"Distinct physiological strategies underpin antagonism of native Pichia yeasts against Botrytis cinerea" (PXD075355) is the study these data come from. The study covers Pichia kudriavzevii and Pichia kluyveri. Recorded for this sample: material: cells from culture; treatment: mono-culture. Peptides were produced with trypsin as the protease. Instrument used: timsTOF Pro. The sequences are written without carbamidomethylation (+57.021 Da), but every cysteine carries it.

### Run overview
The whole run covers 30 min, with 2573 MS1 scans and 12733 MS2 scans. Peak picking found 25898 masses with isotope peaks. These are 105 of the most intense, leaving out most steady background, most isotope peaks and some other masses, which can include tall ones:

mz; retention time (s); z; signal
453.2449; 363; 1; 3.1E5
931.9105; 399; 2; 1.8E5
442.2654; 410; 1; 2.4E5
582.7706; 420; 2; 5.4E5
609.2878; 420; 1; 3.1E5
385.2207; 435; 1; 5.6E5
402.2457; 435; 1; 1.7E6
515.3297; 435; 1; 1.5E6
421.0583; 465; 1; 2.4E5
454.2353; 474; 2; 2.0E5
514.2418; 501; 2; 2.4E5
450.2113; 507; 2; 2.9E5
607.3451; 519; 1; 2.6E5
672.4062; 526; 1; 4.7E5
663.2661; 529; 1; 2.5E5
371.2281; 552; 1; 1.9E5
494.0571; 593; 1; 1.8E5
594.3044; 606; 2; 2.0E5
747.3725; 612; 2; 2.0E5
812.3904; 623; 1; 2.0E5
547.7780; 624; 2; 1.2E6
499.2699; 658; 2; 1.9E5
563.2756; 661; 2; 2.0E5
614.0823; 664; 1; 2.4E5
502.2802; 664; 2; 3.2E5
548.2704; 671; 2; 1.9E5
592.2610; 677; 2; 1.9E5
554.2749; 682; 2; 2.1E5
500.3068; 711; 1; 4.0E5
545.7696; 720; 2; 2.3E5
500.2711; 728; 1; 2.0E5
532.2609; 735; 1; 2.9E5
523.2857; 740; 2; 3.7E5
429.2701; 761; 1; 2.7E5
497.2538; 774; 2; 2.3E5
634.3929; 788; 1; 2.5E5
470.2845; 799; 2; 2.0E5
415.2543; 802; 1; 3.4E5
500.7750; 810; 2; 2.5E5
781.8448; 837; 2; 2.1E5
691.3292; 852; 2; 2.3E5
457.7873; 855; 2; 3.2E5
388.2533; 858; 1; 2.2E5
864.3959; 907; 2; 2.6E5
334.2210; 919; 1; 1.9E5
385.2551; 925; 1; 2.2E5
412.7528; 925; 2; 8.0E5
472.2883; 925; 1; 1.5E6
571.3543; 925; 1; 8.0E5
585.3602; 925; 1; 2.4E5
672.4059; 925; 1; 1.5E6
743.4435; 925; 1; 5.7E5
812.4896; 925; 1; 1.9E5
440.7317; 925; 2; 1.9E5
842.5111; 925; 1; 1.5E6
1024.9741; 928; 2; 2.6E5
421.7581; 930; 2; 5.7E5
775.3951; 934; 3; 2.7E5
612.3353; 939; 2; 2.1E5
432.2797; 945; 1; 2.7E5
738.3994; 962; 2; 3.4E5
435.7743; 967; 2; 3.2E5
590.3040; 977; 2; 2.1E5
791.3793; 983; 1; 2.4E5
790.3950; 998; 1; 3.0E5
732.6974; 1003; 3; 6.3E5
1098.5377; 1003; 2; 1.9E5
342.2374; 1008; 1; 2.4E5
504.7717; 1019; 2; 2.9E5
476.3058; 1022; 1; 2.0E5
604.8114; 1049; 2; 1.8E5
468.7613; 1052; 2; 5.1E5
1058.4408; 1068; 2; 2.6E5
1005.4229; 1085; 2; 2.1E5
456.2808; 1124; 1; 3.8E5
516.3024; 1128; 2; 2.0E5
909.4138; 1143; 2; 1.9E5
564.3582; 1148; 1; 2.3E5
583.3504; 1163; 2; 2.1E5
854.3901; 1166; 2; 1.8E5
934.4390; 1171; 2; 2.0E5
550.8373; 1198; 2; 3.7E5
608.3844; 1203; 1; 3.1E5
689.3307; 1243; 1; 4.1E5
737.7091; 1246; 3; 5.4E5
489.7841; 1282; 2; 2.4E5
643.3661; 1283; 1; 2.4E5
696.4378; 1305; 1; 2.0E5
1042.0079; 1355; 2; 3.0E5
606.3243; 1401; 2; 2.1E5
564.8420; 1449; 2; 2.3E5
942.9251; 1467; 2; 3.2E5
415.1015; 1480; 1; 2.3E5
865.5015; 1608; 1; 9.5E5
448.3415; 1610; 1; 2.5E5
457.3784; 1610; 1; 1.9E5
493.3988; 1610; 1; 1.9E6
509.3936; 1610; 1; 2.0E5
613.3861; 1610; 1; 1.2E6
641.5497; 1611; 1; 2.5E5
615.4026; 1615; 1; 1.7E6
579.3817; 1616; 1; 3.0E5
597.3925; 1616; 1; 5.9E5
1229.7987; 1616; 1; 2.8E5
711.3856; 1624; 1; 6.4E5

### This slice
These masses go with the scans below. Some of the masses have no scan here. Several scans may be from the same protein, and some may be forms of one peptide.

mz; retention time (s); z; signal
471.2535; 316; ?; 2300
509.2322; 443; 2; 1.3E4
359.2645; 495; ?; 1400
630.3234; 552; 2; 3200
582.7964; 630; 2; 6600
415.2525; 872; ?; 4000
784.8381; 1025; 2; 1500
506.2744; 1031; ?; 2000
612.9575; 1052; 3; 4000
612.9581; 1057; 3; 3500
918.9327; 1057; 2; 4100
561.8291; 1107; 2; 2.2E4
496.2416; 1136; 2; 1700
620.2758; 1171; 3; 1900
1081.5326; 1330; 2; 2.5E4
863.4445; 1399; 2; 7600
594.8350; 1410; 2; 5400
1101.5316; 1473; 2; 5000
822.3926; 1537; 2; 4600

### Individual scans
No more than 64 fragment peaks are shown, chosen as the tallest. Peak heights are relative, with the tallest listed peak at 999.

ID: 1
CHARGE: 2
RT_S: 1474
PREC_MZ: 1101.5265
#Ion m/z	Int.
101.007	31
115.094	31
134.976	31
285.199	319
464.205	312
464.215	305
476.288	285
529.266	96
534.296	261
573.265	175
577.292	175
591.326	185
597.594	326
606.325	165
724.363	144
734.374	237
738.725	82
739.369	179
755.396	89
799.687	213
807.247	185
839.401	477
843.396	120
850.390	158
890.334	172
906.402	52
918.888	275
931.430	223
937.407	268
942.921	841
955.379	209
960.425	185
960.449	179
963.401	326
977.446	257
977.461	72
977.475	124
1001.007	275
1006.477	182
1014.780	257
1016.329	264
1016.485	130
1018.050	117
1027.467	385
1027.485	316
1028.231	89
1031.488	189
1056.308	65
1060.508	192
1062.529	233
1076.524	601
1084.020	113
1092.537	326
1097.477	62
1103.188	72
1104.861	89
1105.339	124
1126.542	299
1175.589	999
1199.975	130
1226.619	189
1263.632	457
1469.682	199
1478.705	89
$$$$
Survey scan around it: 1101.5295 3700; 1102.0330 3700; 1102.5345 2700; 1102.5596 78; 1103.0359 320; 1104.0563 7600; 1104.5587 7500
Interpreted peaks: 1175.589 -> b11, 1076.524 -> b10, 839.401 -> y7, 1027.467 -> y9, 1092.537 -> precursor-H2O++, 464.215 -> y4, 1126.542 -> y10, 734.374 -> b7, 931.430 -> y16++, 960.425 -> b9-NH3, 577.292 -> y5, 724.363 -> y6, 1016.485 -> y18++, 1478.705 -> b14, 977.461 -> b9
Interpretation: GILGYTEDQVVSTDFISDSR 99%

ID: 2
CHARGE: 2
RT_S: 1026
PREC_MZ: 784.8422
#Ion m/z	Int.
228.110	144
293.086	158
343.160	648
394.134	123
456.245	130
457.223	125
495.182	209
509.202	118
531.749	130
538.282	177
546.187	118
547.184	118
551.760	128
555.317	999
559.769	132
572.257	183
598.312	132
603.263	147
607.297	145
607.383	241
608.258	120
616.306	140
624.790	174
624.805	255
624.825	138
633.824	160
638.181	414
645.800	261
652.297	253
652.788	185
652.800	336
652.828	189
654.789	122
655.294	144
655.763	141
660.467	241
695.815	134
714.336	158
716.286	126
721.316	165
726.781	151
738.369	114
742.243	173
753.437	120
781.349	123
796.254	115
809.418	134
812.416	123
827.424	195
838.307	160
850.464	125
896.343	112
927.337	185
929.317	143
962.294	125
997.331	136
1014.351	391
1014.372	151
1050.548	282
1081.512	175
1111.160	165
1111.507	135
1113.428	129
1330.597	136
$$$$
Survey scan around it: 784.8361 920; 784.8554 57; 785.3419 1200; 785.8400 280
Interpreted peaks: 555.317 -> b5, 343.160 -> b3, 638.181 -> y5-NH3, 1014.351 -> y9, 495.182 -> y4, 827.424 -> b8, 927.337 -> y8, 538.282 -> b5-NH3, 742.243 -> y6, 293.086 -> y2, 997.331 -> y9-NH3, 809.418 -> b8-H2O, 456.245 -> b4, 1113.428 -> y10, 394.134 -> y3, 796.254 -> y7-NH3, 738.369 -> b7-H2O
Interpretation: DLNIVSNASCTTNC 99%

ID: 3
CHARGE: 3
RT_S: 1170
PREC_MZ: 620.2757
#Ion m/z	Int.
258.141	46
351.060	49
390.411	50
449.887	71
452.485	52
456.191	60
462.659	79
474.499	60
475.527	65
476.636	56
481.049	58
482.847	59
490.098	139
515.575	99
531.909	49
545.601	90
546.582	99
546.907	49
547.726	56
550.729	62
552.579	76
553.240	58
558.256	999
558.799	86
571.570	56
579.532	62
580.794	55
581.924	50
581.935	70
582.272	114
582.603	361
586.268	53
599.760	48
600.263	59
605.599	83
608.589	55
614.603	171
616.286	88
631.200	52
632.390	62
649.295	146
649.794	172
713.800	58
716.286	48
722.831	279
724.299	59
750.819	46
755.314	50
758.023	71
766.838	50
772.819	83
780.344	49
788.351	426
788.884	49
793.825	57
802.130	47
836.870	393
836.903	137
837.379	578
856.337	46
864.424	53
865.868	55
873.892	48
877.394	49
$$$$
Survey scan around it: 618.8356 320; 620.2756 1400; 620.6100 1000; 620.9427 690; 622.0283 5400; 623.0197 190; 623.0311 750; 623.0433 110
Interpreted peaks: 558.256 -> y14+++, 837.379 -> y14++ isotope, 788.351 -> y13++, 836.870 -> y14++, 722.831 -> y12++, 649.794 -> y11++ isotope, 614.603 -> precursor-NH3+++, 649.295 -> y11++, 582.272 -> y15+++ isotope, 581.935 -> y15+++, 600.263 -> y10++ isotope, 599.760 -> y10++, 716.286 -> b13-NH3++
Interpretation: DAPMFVVGVNHNEYTK, carrying a calcium ion in place of two protons (+37.947 Da) at an undetermined site 40%

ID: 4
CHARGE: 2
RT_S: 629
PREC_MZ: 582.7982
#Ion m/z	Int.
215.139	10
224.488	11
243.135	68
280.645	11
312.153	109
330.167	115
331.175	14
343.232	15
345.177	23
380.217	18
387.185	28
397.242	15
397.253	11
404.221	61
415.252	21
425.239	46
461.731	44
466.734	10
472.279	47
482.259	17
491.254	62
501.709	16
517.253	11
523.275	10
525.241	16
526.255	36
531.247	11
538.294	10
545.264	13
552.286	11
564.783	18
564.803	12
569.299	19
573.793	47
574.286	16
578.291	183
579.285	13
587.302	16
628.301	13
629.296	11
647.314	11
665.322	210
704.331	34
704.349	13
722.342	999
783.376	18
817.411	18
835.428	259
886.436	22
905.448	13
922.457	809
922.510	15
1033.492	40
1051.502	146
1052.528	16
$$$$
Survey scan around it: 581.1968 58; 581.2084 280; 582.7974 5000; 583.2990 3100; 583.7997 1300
Interpreted peaks: 722.342 -> y8, 922.457 -> y10, 835.428 -> y9, 665.322 -> y7, 578.291 -> y6, 1051.502 -> y11, 330.167 -> b3, 312.153 -> b3-H2O, 243.135 -> b2, 491.254 -> y5, 404.221 -> y4, 573.793 -> precursor-H2O++, 425.239 -> b4-H2O, 461.731 -> y10++, 1033.492 -> y11-H2O, 526.255 -> y11++, 704.331 -> y8-H2O, 387.185 -> int ESLG, 345.177 -> int SLGS, 569.299 -> b6-H2O, 817.411 -> y9-H2O, 482.259 -> b5-H2O, 587.302 -> b6, 574.286 -> precursor-NH3++, 517.253 -> y11-H2O++, 280.645 -> y6-H2O++, 647.314 -> y7-H2O, 215.139 -> a2
Interpretation: IESLGSSSGATR 99%

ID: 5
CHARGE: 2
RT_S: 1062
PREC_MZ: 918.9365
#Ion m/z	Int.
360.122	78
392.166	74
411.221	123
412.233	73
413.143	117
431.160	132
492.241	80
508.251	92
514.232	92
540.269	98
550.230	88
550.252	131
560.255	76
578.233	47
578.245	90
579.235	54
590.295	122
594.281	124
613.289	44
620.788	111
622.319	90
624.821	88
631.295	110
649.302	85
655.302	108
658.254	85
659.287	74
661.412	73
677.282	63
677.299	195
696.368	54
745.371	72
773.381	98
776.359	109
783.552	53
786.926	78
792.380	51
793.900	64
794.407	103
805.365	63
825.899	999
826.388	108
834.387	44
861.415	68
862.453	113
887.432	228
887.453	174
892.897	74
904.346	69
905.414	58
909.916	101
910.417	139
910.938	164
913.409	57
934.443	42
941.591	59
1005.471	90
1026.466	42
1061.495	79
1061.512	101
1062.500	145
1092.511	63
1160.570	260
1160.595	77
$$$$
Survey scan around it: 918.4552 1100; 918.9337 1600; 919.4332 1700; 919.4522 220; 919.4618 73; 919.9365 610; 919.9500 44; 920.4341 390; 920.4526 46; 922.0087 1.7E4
Interpreted peaks: 825.899 -> y14++, 1160.570 -> y10, 677.299 -> b6, 910.417 -> precursor-NH3++, 431.160 -> b4, 411.221 -> y3, 413.143 -> b4-H2O, 776.359 -> b7, 794.407 -> y14-CH4SO++ isotope, 909.916 -> precursor-H2O++, 540.269 -> y4, 514.232 -> b5-CH4SO, 550.230 -> a5, 649.302 -> b12++, 1061.495 -> y9, 392.166 -> int PM(ox)F, 659.287 -> b6-H2O, 861.415 -> y15++, 793.900 -> y14-CH4SO++, 905.414 -> y7, 578.233 -> b5
Interpretation: DAPM(ox)FVVGVNHNEYTK 98%

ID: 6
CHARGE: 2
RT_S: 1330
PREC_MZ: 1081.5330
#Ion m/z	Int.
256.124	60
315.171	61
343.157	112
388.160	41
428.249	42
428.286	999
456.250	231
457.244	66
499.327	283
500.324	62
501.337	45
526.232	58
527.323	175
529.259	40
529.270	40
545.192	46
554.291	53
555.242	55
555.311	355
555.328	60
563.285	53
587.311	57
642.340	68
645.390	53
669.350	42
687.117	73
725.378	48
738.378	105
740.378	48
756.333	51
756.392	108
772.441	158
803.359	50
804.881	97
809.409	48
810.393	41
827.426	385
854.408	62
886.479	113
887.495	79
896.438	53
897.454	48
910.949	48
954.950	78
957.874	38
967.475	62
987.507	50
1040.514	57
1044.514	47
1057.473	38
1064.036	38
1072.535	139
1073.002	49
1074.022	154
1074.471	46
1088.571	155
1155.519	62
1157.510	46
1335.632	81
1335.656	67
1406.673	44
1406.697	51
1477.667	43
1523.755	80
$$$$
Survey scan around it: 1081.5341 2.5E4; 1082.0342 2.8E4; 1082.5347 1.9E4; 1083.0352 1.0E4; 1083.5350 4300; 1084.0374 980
Relative to scan 2, the neutral mass is about 593.38 Da heavier. The peaks in common include that scan's b3, b4, b5 and b8. Moved by the same mass: scan 2's y2 to 886.479 (y8 here), y4 to 1088.571 (y10 here), y6 to 1335.632 (y12 here).
Interpreted peaks: 428.286 -> y4, 827.426 -> b8, 555.311 -> b5, 499.327 -> y5, 456.250 -> b4, 772.441 -> y7, 1088.571 -> y10, 1072.535 -> precursor-H2O++, 886.479 -> y8, 343.157 -> b3, 756.392 -> b7, 738.378 -> b7-H2O, 1335.632 -> y12, 642.340 -> b6, 967.475 -> y18++, 315.171 -> a3, 896.438 -> b9-H2O, 1073.002 -> precursor-NH3++, 809.409 -> b8-H2O, 1074.471 -> b10, 1157.510 -> b11-H2O, 1406.673 -> y13, 428.249 -> a4, 810.393 -> b8-NH3, 1057.473 -> b10-NH3
Interpretation: DLNIVSNASCTTNCLAPLAK 99%

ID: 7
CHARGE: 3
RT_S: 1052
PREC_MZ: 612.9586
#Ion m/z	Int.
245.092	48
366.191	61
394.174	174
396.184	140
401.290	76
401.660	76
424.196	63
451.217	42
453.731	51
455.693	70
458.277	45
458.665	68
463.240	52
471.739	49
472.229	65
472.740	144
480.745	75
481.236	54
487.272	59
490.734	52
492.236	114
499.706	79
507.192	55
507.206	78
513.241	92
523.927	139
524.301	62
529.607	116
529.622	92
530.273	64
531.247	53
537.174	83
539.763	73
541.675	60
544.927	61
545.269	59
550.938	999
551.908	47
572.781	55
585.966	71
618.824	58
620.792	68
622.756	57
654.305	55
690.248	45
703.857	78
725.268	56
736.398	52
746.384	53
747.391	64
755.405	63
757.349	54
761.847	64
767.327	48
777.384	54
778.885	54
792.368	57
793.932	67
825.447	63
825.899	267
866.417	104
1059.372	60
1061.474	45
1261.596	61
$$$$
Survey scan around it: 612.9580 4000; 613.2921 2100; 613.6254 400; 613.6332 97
Interpreted peaks: 550.938 -> y14+++, 825.899 -> y14++, 396.184 -> y6++, 703.857 -> y12++, 654.305 -> y5, 777.384 -> y13++, 531.247 -> y9++
Interpretation: DAPM(ox)FVVGVNHNEYTK 90%

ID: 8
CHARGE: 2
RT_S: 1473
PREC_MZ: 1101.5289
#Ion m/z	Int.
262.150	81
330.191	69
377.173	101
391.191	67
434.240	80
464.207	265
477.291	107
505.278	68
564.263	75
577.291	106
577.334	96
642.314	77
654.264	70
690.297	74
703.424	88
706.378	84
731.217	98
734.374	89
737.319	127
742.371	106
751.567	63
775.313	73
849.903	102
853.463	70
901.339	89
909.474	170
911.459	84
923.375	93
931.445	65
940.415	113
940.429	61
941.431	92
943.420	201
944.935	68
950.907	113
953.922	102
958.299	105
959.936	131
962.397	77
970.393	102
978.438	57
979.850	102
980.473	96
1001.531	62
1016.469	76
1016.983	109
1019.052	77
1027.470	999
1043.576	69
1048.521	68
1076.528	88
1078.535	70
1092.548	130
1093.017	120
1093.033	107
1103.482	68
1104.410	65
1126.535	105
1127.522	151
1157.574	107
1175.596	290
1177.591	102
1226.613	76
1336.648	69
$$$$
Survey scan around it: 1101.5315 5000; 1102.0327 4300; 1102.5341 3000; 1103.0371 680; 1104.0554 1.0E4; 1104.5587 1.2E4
The same precursor as scan 1 and at about the same time. Recurring here: that scan's b10, b11, y4, y5, y9, y10, y16++ and y18++.
Interpreted peaks: 1027.470 -> y9, 1175.596 -> b11, 464.207 -> y4, 959.936 -> y17++, 1092.548 -> precursor-H2O++, 1093.017 -> precursor-NH3++, 1157.574 -> b11-H2O, 577.291 -> y5, 1126.535 -> y10, 849.903 -> y15++, 377.173 -> y3, 734.374 -> b7, 1076.528 -> b10, 706.378 -> a7, 262.150 -> y2, 1016.469 -> y18++, 1336.648 -> y12-NH3, 931.445 -> y16++, 940.429 -> y8
Interpretation: GILGYTEDQVVSTDFISDSR 99%

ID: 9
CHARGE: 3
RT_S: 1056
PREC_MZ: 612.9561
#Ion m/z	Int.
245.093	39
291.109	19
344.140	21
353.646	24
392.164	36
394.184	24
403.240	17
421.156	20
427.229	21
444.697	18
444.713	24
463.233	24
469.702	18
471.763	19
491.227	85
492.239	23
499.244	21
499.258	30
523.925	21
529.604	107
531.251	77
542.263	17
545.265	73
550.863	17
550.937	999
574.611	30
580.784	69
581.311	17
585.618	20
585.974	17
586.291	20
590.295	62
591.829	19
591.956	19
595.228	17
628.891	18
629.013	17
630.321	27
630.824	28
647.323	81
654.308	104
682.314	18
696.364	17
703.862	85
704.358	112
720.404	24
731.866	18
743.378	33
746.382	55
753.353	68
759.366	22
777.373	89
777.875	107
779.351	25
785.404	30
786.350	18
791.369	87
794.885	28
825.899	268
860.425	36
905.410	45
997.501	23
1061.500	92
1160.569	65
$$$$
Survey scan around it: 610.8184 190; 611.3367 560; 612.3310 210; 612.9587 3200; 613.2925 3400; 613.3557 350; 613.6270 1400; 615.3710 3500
Same precursor as scan 7 and at about the same time. Recurring here: that scan's y5, y9++, y12++, y13++, y14++ and y14+++.
Interpreted peaks: 550.937 -> y14+++, 825.899 -> y14++, 704.358 -> y12++ isotope, 777.875 -> y13++ isotope, 654.308 -> y5, 1061.500 -> y9, 777.373 -> y13++, 791.369 -> y6, 703.862 -> y12++, 647.323 -> int PM(ox)FVVG, 531.251 -> y9++, 580.784 -> y10++, 1160.569 -> y10, 905.410 -> y7, 392.164 -> int PM(ox)F, 574.611 -> y15+++, 630.824 -> y11++ isotope, 630.321 -> y11++, 786.350 -> b14-H2O++, 444.697 -> y7-NH3++
Interpretation: DAPM(ox)FVVGVNHNEYTK 99%

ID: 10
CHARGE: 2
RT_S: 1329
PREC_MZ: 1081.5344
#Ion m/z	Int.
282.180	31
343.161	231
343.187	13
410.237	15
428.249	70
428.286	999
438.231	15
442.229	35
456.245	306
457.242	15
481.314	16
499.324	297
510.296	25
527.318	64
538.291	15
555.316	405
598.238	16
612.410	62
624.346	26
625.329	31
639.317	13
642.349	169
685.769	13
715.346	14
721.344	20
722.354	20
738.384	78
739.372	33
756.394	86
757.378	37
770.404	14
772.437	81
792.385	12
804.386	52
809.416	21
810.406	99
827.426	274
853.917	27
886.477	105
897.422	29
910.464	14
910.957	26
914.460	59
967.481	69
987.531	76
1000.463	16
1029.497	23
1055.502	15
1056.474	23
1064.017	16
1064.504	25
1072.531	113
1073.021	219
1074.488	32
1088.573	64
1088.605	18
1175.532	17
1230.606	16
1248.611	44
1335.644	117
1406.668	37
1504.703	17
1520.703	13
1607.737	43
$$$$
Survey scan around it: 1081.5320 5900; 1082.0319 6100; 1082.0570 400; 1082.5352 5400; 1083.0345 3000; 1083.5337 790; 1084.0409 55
Same precursor as scan 6 and at about the same time. Shared peaks include that scan's y4, y5, y7, y8, y10, y12, y13 and y18++.
Interpreted peaks: 428.286 -> y4, 555.316 -> b5, 456.245 -> b4, 499.324 -> y5, 827.426 -> b8, 343.161 -> b3, 1073.021 -> precursor-NH3++, 642.349 -> b6, 1335.644 -> y12, 1072.531 -> precursor-H2O++, 886.477 -> y8, 810.406 -> b8-NH3, 756.394 -> b7, 772.437 -> y7, 738.384 -> b7-H2O, 987.531 -> y9, 428.249 -> a4, 967.481 -> y18++, 527.318 -> a5, 1088.573 -> y10, 612.410 -> y6, 914.460 -> b9, 804.386 -> y15++, 1248.611 -> y11, 1607.737 -> y15, 1406.668 -> y13, 739.372 -> b7-NH3, 1074.488 -> b10, 282.180 -> int LAP, 625.329 -> b6-NH3, 897.422 -> b9-NH3, 853.917 -> y16++, 624.346 -> b6-H2O, 1056.474 -> b10-H2O, 809.416 -> b8-H2O, 1175.532 -> b11, 1230.606 -> y11-H2O, 438.231 -> b4-H2O, 538.291 -> b5-NH3, 910.464 -> y17++, 1520.703 -> y14
Interpretation: DLNIVSNASCTTNCLAPLAK 99%

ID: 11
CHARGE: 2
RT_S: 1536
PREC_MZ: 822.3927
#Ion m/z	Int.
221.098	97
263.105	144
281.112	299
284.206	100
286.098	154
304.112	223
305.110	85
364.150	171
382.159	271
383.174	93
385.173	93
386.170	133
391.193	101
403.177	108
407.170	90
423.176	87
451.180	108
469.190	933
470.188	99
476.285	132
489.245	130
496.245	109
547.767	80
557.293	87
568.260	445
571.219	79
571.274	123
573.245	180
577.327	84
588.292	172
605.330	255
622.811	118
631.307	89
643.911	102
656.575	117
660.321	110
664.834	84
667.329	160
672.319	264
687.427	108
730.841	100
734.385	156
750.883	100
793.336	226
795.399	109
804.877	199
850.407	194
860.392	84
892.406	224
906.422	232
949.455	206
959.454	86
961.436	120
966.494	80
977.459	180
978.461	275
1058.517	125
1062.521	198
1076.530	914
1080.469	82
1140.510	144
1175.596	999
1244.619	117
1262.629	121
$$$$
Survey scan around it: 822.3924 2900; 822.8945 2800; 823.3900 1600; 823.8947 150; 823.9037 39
Relative to scan 1, this peptide measures about 558.27 Da lighter. Recurring here: that scan's b7, b9, b10 and b11. Shifted by that mass: scan 1's y9 to 469.190 (y4 here), y10 to 568.260 (y5 here).
Interpreted peaks: 1175.596 -> b11, 469.190 -> y4, 1076.530 -> b10, 568.260 -> y5, 281.112 -> y2, 382.159 -> y3, 605.330 -> b6, 892.406 -> y8-H2O, 304.112 -> int STD, 977.459 -> b9, 364.150 -> y3-H2O, 667.329 -> y6, 734.385 -> b7, 263.105 -> y2-H2O, 1140.510 -> y10, 1058.517 -> b10-H2O, 1262.629 -> b12, 1244.619 -> b12-H2O, 795.399 -> y7, 451.180 -> y4-H2O, 959.454 -> b9-H2O
Interpretation: GILGYTEDQVVSTDF 99%

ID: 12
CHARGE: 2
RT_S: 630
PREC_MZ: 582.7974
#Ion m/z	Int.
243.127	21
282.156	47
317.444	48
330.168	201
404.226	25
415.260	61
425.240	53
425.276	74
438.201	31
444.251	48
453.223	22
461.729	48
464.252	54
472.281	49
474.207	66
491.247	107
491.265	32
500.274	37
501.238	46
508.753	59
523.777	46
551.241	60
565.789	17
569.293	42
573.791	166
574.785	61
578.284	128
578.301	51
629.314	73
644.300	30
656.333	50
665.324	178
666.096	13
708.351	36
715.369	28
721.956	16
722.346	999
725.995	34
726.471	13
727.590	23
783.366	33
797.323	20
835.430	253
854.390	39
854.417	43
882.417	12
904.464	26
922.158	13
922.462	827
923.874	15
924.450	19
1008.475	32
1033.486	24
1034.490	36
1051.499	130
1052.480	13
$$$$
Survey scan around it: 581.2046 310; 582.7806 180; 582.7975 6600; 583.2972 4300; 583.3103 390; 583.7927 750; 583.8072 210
Same precursor as scan 4 and at about the same time. Shared peaks include scan 4's y4, y5, y7, y8, y9, y10, y10++ and y11.
Interpreted peaks: 722.346 -> y8, 922.462 -> y10, 835.430 -> y9, 330.168 -> b3, 665.324 -> y7, 573.791 -> precursor-H2O++, 1051.499 -> y11, 425.240 -> b4-H2O, 656.333 -> b7-H2O, 472.281 -> a5, 461.729 -> y10++, 569.293 -> b6-H2O, 500.274 -> b5, 1034.490 -> y11-NH3, 491.265 -> y5, 404.226 -> y4, 1033.486 -> y11-H2O, 453.223 -> y10-NH3++
Interpretation: IESLGSSSGATR 99%

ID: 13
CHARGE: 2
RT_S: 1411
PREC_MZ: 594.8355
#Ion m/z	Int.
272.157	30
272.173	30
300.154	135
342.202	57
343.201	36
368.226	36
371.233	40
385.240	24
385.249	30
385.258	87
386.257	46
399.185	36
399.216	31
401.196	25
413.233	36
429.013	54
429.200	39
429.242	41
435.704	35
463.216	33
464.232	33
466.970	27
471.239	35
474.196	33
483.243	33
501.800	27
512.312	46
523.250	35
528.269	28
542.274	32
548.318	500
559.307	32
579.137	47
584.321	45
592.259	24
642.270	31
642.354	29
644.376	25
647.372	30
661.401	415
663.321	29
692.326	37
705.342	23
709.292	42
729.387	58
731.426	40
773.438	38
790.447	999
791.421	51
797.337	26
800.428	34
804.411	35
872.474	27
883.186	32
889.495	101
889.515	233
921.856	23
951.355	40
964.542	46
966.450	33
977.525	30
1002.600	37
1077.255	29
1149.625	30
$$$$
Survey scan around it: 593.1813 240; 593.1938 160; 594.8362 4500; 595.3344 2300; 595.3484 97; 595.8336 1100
Interpreted peaks: 790.447 -> y6, 548.318 -> y4, 661.401 -> y5, 889.515 -> y7, 300.154 -> b3, 385.258 -> y3, 342.202 -> int ELV, 1002.600 -> y8, 368.226 -> y3-NH3, 804.411 -> b7, 399.216 -> b4, 272.173 -> y2, 272.157 -> a3, 528.269 -> b5, 501.800 -> y8++, 872.474 -> y7-NH3, 644.376 -> y5-NH3
Interpretation: GELVELYIPR 99%

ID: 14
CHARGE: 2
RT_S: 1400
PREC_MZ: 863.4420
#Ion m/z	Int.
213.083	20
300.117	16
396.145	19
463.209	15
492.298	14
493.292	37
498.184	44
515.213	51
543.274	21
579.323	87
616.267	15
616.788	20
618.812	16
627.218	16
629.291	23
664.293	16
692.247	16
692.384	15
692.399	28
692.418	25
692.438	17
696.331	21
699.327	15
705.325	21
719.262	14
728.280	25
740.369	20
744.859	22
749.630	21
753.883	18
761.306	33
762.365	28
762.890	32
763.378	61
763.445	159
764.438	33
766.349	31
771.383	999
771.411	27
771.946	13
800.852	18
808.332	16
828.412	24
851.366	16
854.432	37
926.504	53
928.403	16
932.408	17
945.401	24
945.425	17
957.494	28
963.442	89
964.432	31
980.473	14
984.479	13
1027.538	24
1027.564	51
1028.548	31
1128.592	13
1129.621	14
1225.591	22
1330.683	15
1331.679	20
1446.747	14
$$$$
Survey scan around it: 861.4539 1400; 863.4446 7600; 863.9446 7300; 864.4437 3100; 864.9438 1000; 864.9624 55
Interpreted peaks: 771.383 -> y14++, 763.445 -> y7, 963.442 -> b9, 579.323 -> y5, 926.504 -> y8, 515.213 -> int PDSNT, 1027.564 -> y9, 854.432 -> precursor-H2O++, 762.365 -> y14-H2O++, 692.418 -> y6, 945.425 -> b9-H2O, 300.117 -> int PDS, 699.327 -> b7, 492.298 -> y4, 1128.592 -> y10
Interpretation: AIPDSNTTYAISGFIR 99%

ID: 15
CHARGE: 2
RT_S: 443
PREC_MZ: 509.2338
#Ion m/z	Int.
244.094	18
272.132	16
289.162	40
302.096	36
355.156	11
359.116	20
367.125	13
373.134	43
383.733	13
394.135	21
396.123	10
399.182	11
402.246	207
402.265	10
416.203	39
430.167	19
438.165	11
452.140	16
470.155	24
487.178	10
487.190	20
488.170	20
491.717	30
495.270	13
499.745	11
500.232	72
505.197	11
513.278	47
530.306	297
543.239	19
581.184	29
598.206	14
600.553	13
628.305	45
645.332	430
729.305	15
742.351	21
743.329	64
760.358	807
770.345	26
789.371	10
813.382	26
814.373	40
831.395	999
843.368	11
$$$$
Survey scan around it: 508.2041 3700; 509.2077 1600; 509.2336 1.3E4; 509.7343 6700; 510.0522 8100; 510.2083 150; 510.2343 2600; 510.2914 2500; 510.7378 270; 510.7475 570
Interpreted peaks: 831.395 -> y7, 760.358 -> y6, 645.332 -> y5, 530.306 -> y4, 402.246 -> y3, 500.232 -> precursor-H2O++, 743.329 -> y6-NH3, 513.278 -> y4-NH3, 628.305 -> y5-NH3, 373.134 -> b4, 289.162 -> y2, 814.373 -> y7-NH3, 416.203 -> y7++, 302.096 -> int ADD, 813.382 -> y7-H2O, 470.155 -> b5-H2O, 742.351 -> y6-H2O, 244.094 -> int DQ, 272.132 -> y2-NH3, 729.305 -> b7, 598.206 -> b6-H2O
Interpretation: GEADDQINR 99%

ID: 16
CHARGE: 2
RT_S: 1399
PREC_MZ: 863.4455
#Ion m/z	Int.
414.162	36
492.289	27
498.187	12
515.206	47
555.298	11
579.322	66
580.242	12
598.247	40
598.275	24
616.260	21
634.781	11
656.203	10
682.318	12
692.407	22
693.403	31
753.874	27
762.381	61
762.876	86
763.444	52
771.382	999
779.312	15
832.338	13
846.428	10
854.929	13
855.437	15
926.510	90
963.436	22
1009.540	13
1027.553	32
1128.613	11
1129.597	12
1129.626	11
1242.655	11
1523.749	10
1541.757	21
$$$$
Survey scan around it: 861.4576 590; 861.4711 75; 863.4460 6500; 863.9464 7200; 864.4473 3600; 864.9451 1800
Same precursor as scan 14 and at about the same time. The peaks in common include that scan's y4, y5, y6, y7, y8, y9, y10 and y14++.
Interpreted peaks: 771.382 -> y14++, 926.510 -> y8, 762.876 -> y14-NH3++, 579.322 -> y5, 762.381 -> y14-H2O++, 763.444 -> y7, 515.206 -> int PDSNT, 414.162 -> int PDSN, 1027.553 -> y9, 492.289 -> y4, 598.275 -> b6, 692.407 -> y6, 963.436 -> b9, 1541.757 -> y14, 855.437 -> precursor-NH3++ isotope, 1009.540 -> y9-H2O, 854.929 -> precursor-NH3++, 1242.655 -> y11, 1128.613 -> y10, 1523.749 -> y14-H2O
Interpretation: AIPDSNTTYAISGFIR 99%

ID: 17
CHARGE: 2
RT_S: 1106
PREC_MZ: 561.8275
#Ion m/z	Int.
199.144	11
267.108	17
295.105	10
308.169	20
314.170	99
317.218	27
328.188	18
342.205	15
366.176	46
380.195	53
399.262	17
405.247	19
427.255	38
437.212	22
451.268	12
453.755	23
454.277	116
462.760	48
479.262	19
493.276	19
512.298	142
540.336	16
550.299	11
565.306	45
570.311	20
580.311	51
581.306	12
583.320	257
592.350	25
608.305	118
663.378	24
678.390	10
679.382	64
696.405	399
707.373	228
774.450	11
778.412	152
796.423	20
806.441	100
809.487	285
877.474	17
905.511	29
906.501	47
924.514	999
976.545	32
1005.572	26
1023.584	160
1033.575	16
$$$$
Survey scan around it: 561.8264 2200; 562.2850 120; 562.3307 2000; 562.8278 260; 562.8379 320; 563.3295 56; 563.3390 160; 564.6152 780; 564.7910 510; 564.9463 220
Interpreted peaks: 924.514 -> y8, 696.405 -> y6, 809.487 -> y7, 583.320 -> y5, 1023.584 -> y9, 512.298 -> y9++, 454.277 -> y4, 806.441 -> b7, 314.170 -> b3, 679.382 -> y6-NH3, 380.195 -> int LEH, 462.760 -> y8++, 906.501 -> y8-H2O, 366.176 -> int EHV, 565.306 -> y5-H2O, 427.255 -> b4, 976.545 -> b9, 905.511 -> b8, 317.218 -> y3, 1005.572 -> y9-H2O, 453.755 -> y8-H2O++, 437.212 -> int EHVA, 493.276 -> int LLEH, 405.247 -> y7++, 479.262 -> int LEHV, 328.188 -> int VDL, 267.108 -> int EH, 399.262 -> a4, 540.336 -> b5, 199.144 -> b2, 678.390 -> y6-H2O
Interpretation: VVDLLEHVAK 99%

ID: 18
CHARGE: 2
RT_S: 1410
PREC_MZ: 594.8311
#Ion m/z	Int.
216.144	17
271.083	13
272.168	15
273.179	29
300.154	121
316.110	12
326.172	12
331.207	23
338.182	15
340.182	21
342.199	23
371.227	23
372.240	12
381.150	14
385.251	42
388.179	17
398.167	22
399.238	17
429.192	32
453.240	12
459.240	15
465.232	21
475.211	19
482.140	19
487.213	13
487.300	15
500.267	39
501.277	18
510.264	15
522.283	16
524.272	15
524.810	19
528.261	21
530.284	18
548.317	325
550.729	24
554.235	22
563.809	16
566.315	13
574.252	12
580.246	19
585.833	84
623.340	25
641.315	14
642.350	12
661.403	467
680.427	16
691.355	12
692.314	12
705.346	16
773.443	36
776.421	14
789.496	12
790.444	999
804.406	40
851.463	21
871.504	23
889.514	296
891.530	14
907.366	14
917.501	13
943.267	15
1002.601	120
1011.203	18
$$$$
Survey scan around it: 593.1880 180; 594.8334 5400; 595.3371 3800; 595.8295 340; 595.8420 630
Same precursor as scan 13 and at about the same time. Shared peaks include scan 13's b7, y2, y3, y4, y5, y6, y7 and y8.
Interpreted peaks: 790.444 -> y6, 661.403 -> y5, 548.317 -> y4, 889.514 -> y7, 300.154 -> b3, 1002.601 -> y8, 585.833 -> precursor-H2O++, 385.251 -> y3, 804.406 -> b7, 500.267 -> a5, 623.340 -> b6-H2O, 342.199 -> int ELV, 871.504 -> y7-H2O, 331.207 -> y5++, 528.261 -> b5, 272.168 -> y2, 510.264 -> b5-H2O, 776.421 -> a7, 917.501 -> b8, 566.315 -> y9++
Interpretation: GELVELYIPR 99%

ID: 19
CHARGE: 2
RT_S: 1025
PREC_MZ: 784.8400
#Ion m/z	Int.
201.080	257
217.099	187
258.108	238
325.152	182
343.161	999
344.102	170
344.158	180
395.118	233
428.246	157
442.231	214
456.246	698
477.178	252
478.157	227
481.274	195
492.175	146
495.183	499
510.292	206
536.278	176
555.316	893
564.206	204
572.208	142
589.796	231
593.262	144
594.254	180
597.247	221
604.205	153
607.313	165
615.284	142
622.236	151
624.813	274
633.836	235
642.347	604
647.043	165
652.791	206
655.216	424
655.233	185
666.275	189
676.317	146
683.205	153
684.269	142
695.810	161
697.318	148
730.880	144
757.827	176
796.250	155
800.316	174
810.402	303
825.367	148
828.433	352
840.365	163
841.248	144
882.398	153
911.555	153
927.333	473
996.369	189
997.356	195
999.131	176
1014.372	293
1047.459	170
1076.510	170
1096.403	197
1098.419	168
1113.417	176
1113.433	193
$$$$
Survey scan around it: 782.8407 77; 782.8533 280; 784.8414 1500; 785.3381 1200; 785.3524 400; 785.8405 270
Same precursor as scan 2 and at about the same time. The peaks in common include that scan's b3, b4, b5, y4, y8, y9 and y10.
Interpreted peaks: 343.161 -> b3, 555.316 -> b5, 456.246 -> b4, 642.347 -> b6, 495.183 -> y4, 927.333 -> y8, 655.216 -> y5, 810.402 -> b8-NH3, 1014.372 -> y9, 477.178 -> y4-H2O, 478.157 -> y4-NH3, 1096.403 -> y10-NH3, 1113.433 -> y10, 325.152 -> b3-H2O
Interpretation: DLNIVSNASCTTNC 55%

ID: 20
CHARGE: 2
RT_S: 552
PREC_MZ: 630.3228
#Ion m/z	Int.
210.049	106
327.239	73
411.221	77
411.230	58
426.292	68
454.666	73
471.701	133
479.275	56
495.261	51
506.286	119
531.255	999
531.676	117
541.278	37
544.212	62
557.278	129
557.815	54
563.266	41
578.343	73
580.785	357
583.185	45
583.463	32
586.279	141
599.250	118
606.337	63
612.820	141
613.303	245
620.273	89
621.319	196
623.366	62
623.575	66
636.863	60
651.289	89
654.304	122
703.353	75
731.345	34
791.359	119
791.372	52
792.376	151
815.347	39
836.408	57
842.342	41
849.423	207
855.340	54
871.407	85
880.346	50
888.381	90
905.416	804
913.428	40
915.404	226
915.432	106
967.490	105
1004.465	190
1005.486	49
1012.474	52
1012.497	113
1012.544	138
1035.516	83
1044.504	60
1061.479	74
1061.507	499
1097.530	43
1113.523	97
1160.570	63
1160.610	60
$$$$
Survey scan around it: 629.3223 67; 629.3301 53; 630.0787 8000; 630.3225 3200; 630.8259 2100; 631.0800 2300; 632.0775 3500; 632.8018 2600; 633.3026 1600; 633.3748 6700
Compared with scan 9, this peptide measures about 577.22 Da lighter. Shared peaks include scan 9's y5, y6, y7, y9, y9++, y10 and y10++.
Interpreted peaks: 531.255 -> y9++, 905.416 -> y7, 1061.507 -> y9, 580.785 -> y10++, 849.423 -> b8, 621.319 -> precursor-H2O++, 1004.465 -> y8, 557.278 -> b10++, 654.304 -> y5, 1113.523 -> b10, 888.381 -> y7-NH3, 411.221 -> y3, 703.353 -> b7-NH3, 578.343 -> a6, 606.337 -> b6, 1160.570 -> y10, 544.212 -> int HNEY, 791.372 -> y6, 1012.474 -> b9
Interpretation: VVGVNHNEYTK 99%

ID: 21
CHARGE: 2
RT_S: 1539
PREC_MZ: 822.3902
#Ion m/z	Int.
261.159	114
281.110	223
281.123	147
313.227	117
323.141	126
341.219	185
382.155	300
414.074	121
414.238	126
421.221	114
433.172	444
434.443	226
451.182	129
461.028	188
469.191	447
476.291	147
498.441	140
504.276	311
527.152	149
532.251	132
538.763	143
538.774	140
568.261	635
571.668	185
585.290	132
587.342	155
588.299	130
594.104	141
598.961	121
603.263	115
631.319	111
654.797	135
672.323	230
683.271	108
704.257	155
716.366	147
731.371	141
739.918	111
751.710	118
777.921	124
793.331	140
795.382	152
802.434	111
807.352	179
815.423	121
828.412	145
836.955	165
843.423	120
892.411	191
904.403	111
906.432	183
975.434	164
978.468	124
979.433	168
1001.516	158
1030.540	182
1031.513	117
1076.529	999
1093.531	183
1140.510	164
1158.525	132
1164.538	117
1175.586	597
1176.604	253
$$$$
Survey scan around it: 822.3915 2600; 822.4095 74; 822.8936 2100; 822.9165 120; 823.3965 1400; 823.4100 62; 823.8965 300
Same precursor as scan 11 and at about the same time. The peaks in common include scan 11's b10, b11, y2, y3, y4, y5, y7 and y10.
Interpreted peaks: 1076.529 -> b10, 568.261 -> y5, 1175.586 -> b11, 469.191 -> y4, 504.276 -> b5, 382.155 -> y3, 281.110 -> y2, 892.411 -> y8-H2O, 341.219 -> b4, 1140.510 -> y10, 795.382 -> y7, 716.366 -> b7-H2O, 451.182 -> y4-H2O
Interpretation: GILGYTEDQVVSTDF 99%

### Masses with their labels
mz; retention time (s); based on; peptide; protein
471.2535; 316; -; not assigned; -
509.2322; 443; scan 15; GEADDQINR; 40S ribosomal protein S21 (A0AAV5QY13)
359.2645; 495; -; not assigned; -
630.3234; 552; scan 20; VVGVNHNEYTK; Glyceraldehyde-3-phosphate dehydrogenase (A0AAV5QXE4)
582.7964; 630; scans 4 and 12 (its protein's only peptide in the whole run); IESLGSSSGATR; Peptidyl-prolyl cis-trans isomerase (A0AAV5QZL1) (rests on one peptide)
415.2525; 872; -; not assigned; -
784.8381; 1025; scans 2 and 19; DLNIVSNASCTTNC; Glyceraldehyde-3-phosphate dehydrogenase (A0AAV5QXE4)
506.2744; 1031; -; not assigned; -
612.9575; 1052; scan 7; DAPM(ox)FVVGVNHNEYTK; Glyceraldehyde-3-phosphate dehydrogenase (A0AAV5QXE4)
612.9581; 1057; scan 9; DAPM(ox)FVVGVNHNEYTK; Glyceraldehyde-3-phosphate dehydrogenase (A0AAV5QXE4)
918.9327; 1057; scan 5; DAPM(ox)FVVGVNHNEYTK; Glyceraldehyde-3-phosphate dehydrogenase (A0AAV5QXE4)
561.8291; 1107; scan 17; VVDLLEHVAK; Glyceraldehyde-3-phosphate dehydrogenase (A0AAV5QXE4)
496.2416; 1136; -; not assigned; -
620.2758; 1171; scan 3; DAPMFVVGVNHNEYTK with a calcium ion in place of two protons (+37.947 Da) (unlocalised) (only a guess); Glyceraldehyde-3-phosphate dehydrogenase (A0AAV5QXE4), if the peptide is right
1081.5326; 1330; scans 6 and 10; DLNIVSNASCTTNCLAPLAK; Glyceraldehyde-3-phosphate dehydrogenase (A0AAV5QXE4)
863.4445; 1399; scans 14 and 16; AIPDSNTTYAISGFIR; 40S ribosomal protein S21 (A0AAV5QY13)
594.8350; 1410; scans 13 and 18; GELVELYIPR; 40S ribosomal protein S21 (A0AAV5QY13)
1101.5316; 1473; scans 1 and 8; GILGYTEDQVVSTDFISDSR; Glyceraldehyde-3-phosphate dehydrogenase (A0AAV5QXE4)
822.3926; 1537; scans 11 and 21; GILGYTEDQVVSTDF; Glyceraldehyde-3-phosphate dehydrogenase (A0AAV5QXE4)

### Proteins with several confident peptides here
- Scans 1, 2, 5, 6, 7, 8, 9, 10, 11, 17, 20 and 21: 7 peptides of Glyceraldehyde-3-phosphate dehydrogenase (DAPK24_000430, A0AAV5QXE4). These scans cover residues 126-161, 271-290 and 323-332 of its 336 residues. Scans 3 and 19 may belong here too.
- Scans 13, 14, 15, 16 and 18: 3 peptides of 40S ribosomal protein S21 (DAPK24_006540, A0AAV5QY13). These scans cover residues 6-15, 45-60 and 63-71 of its 87 residues.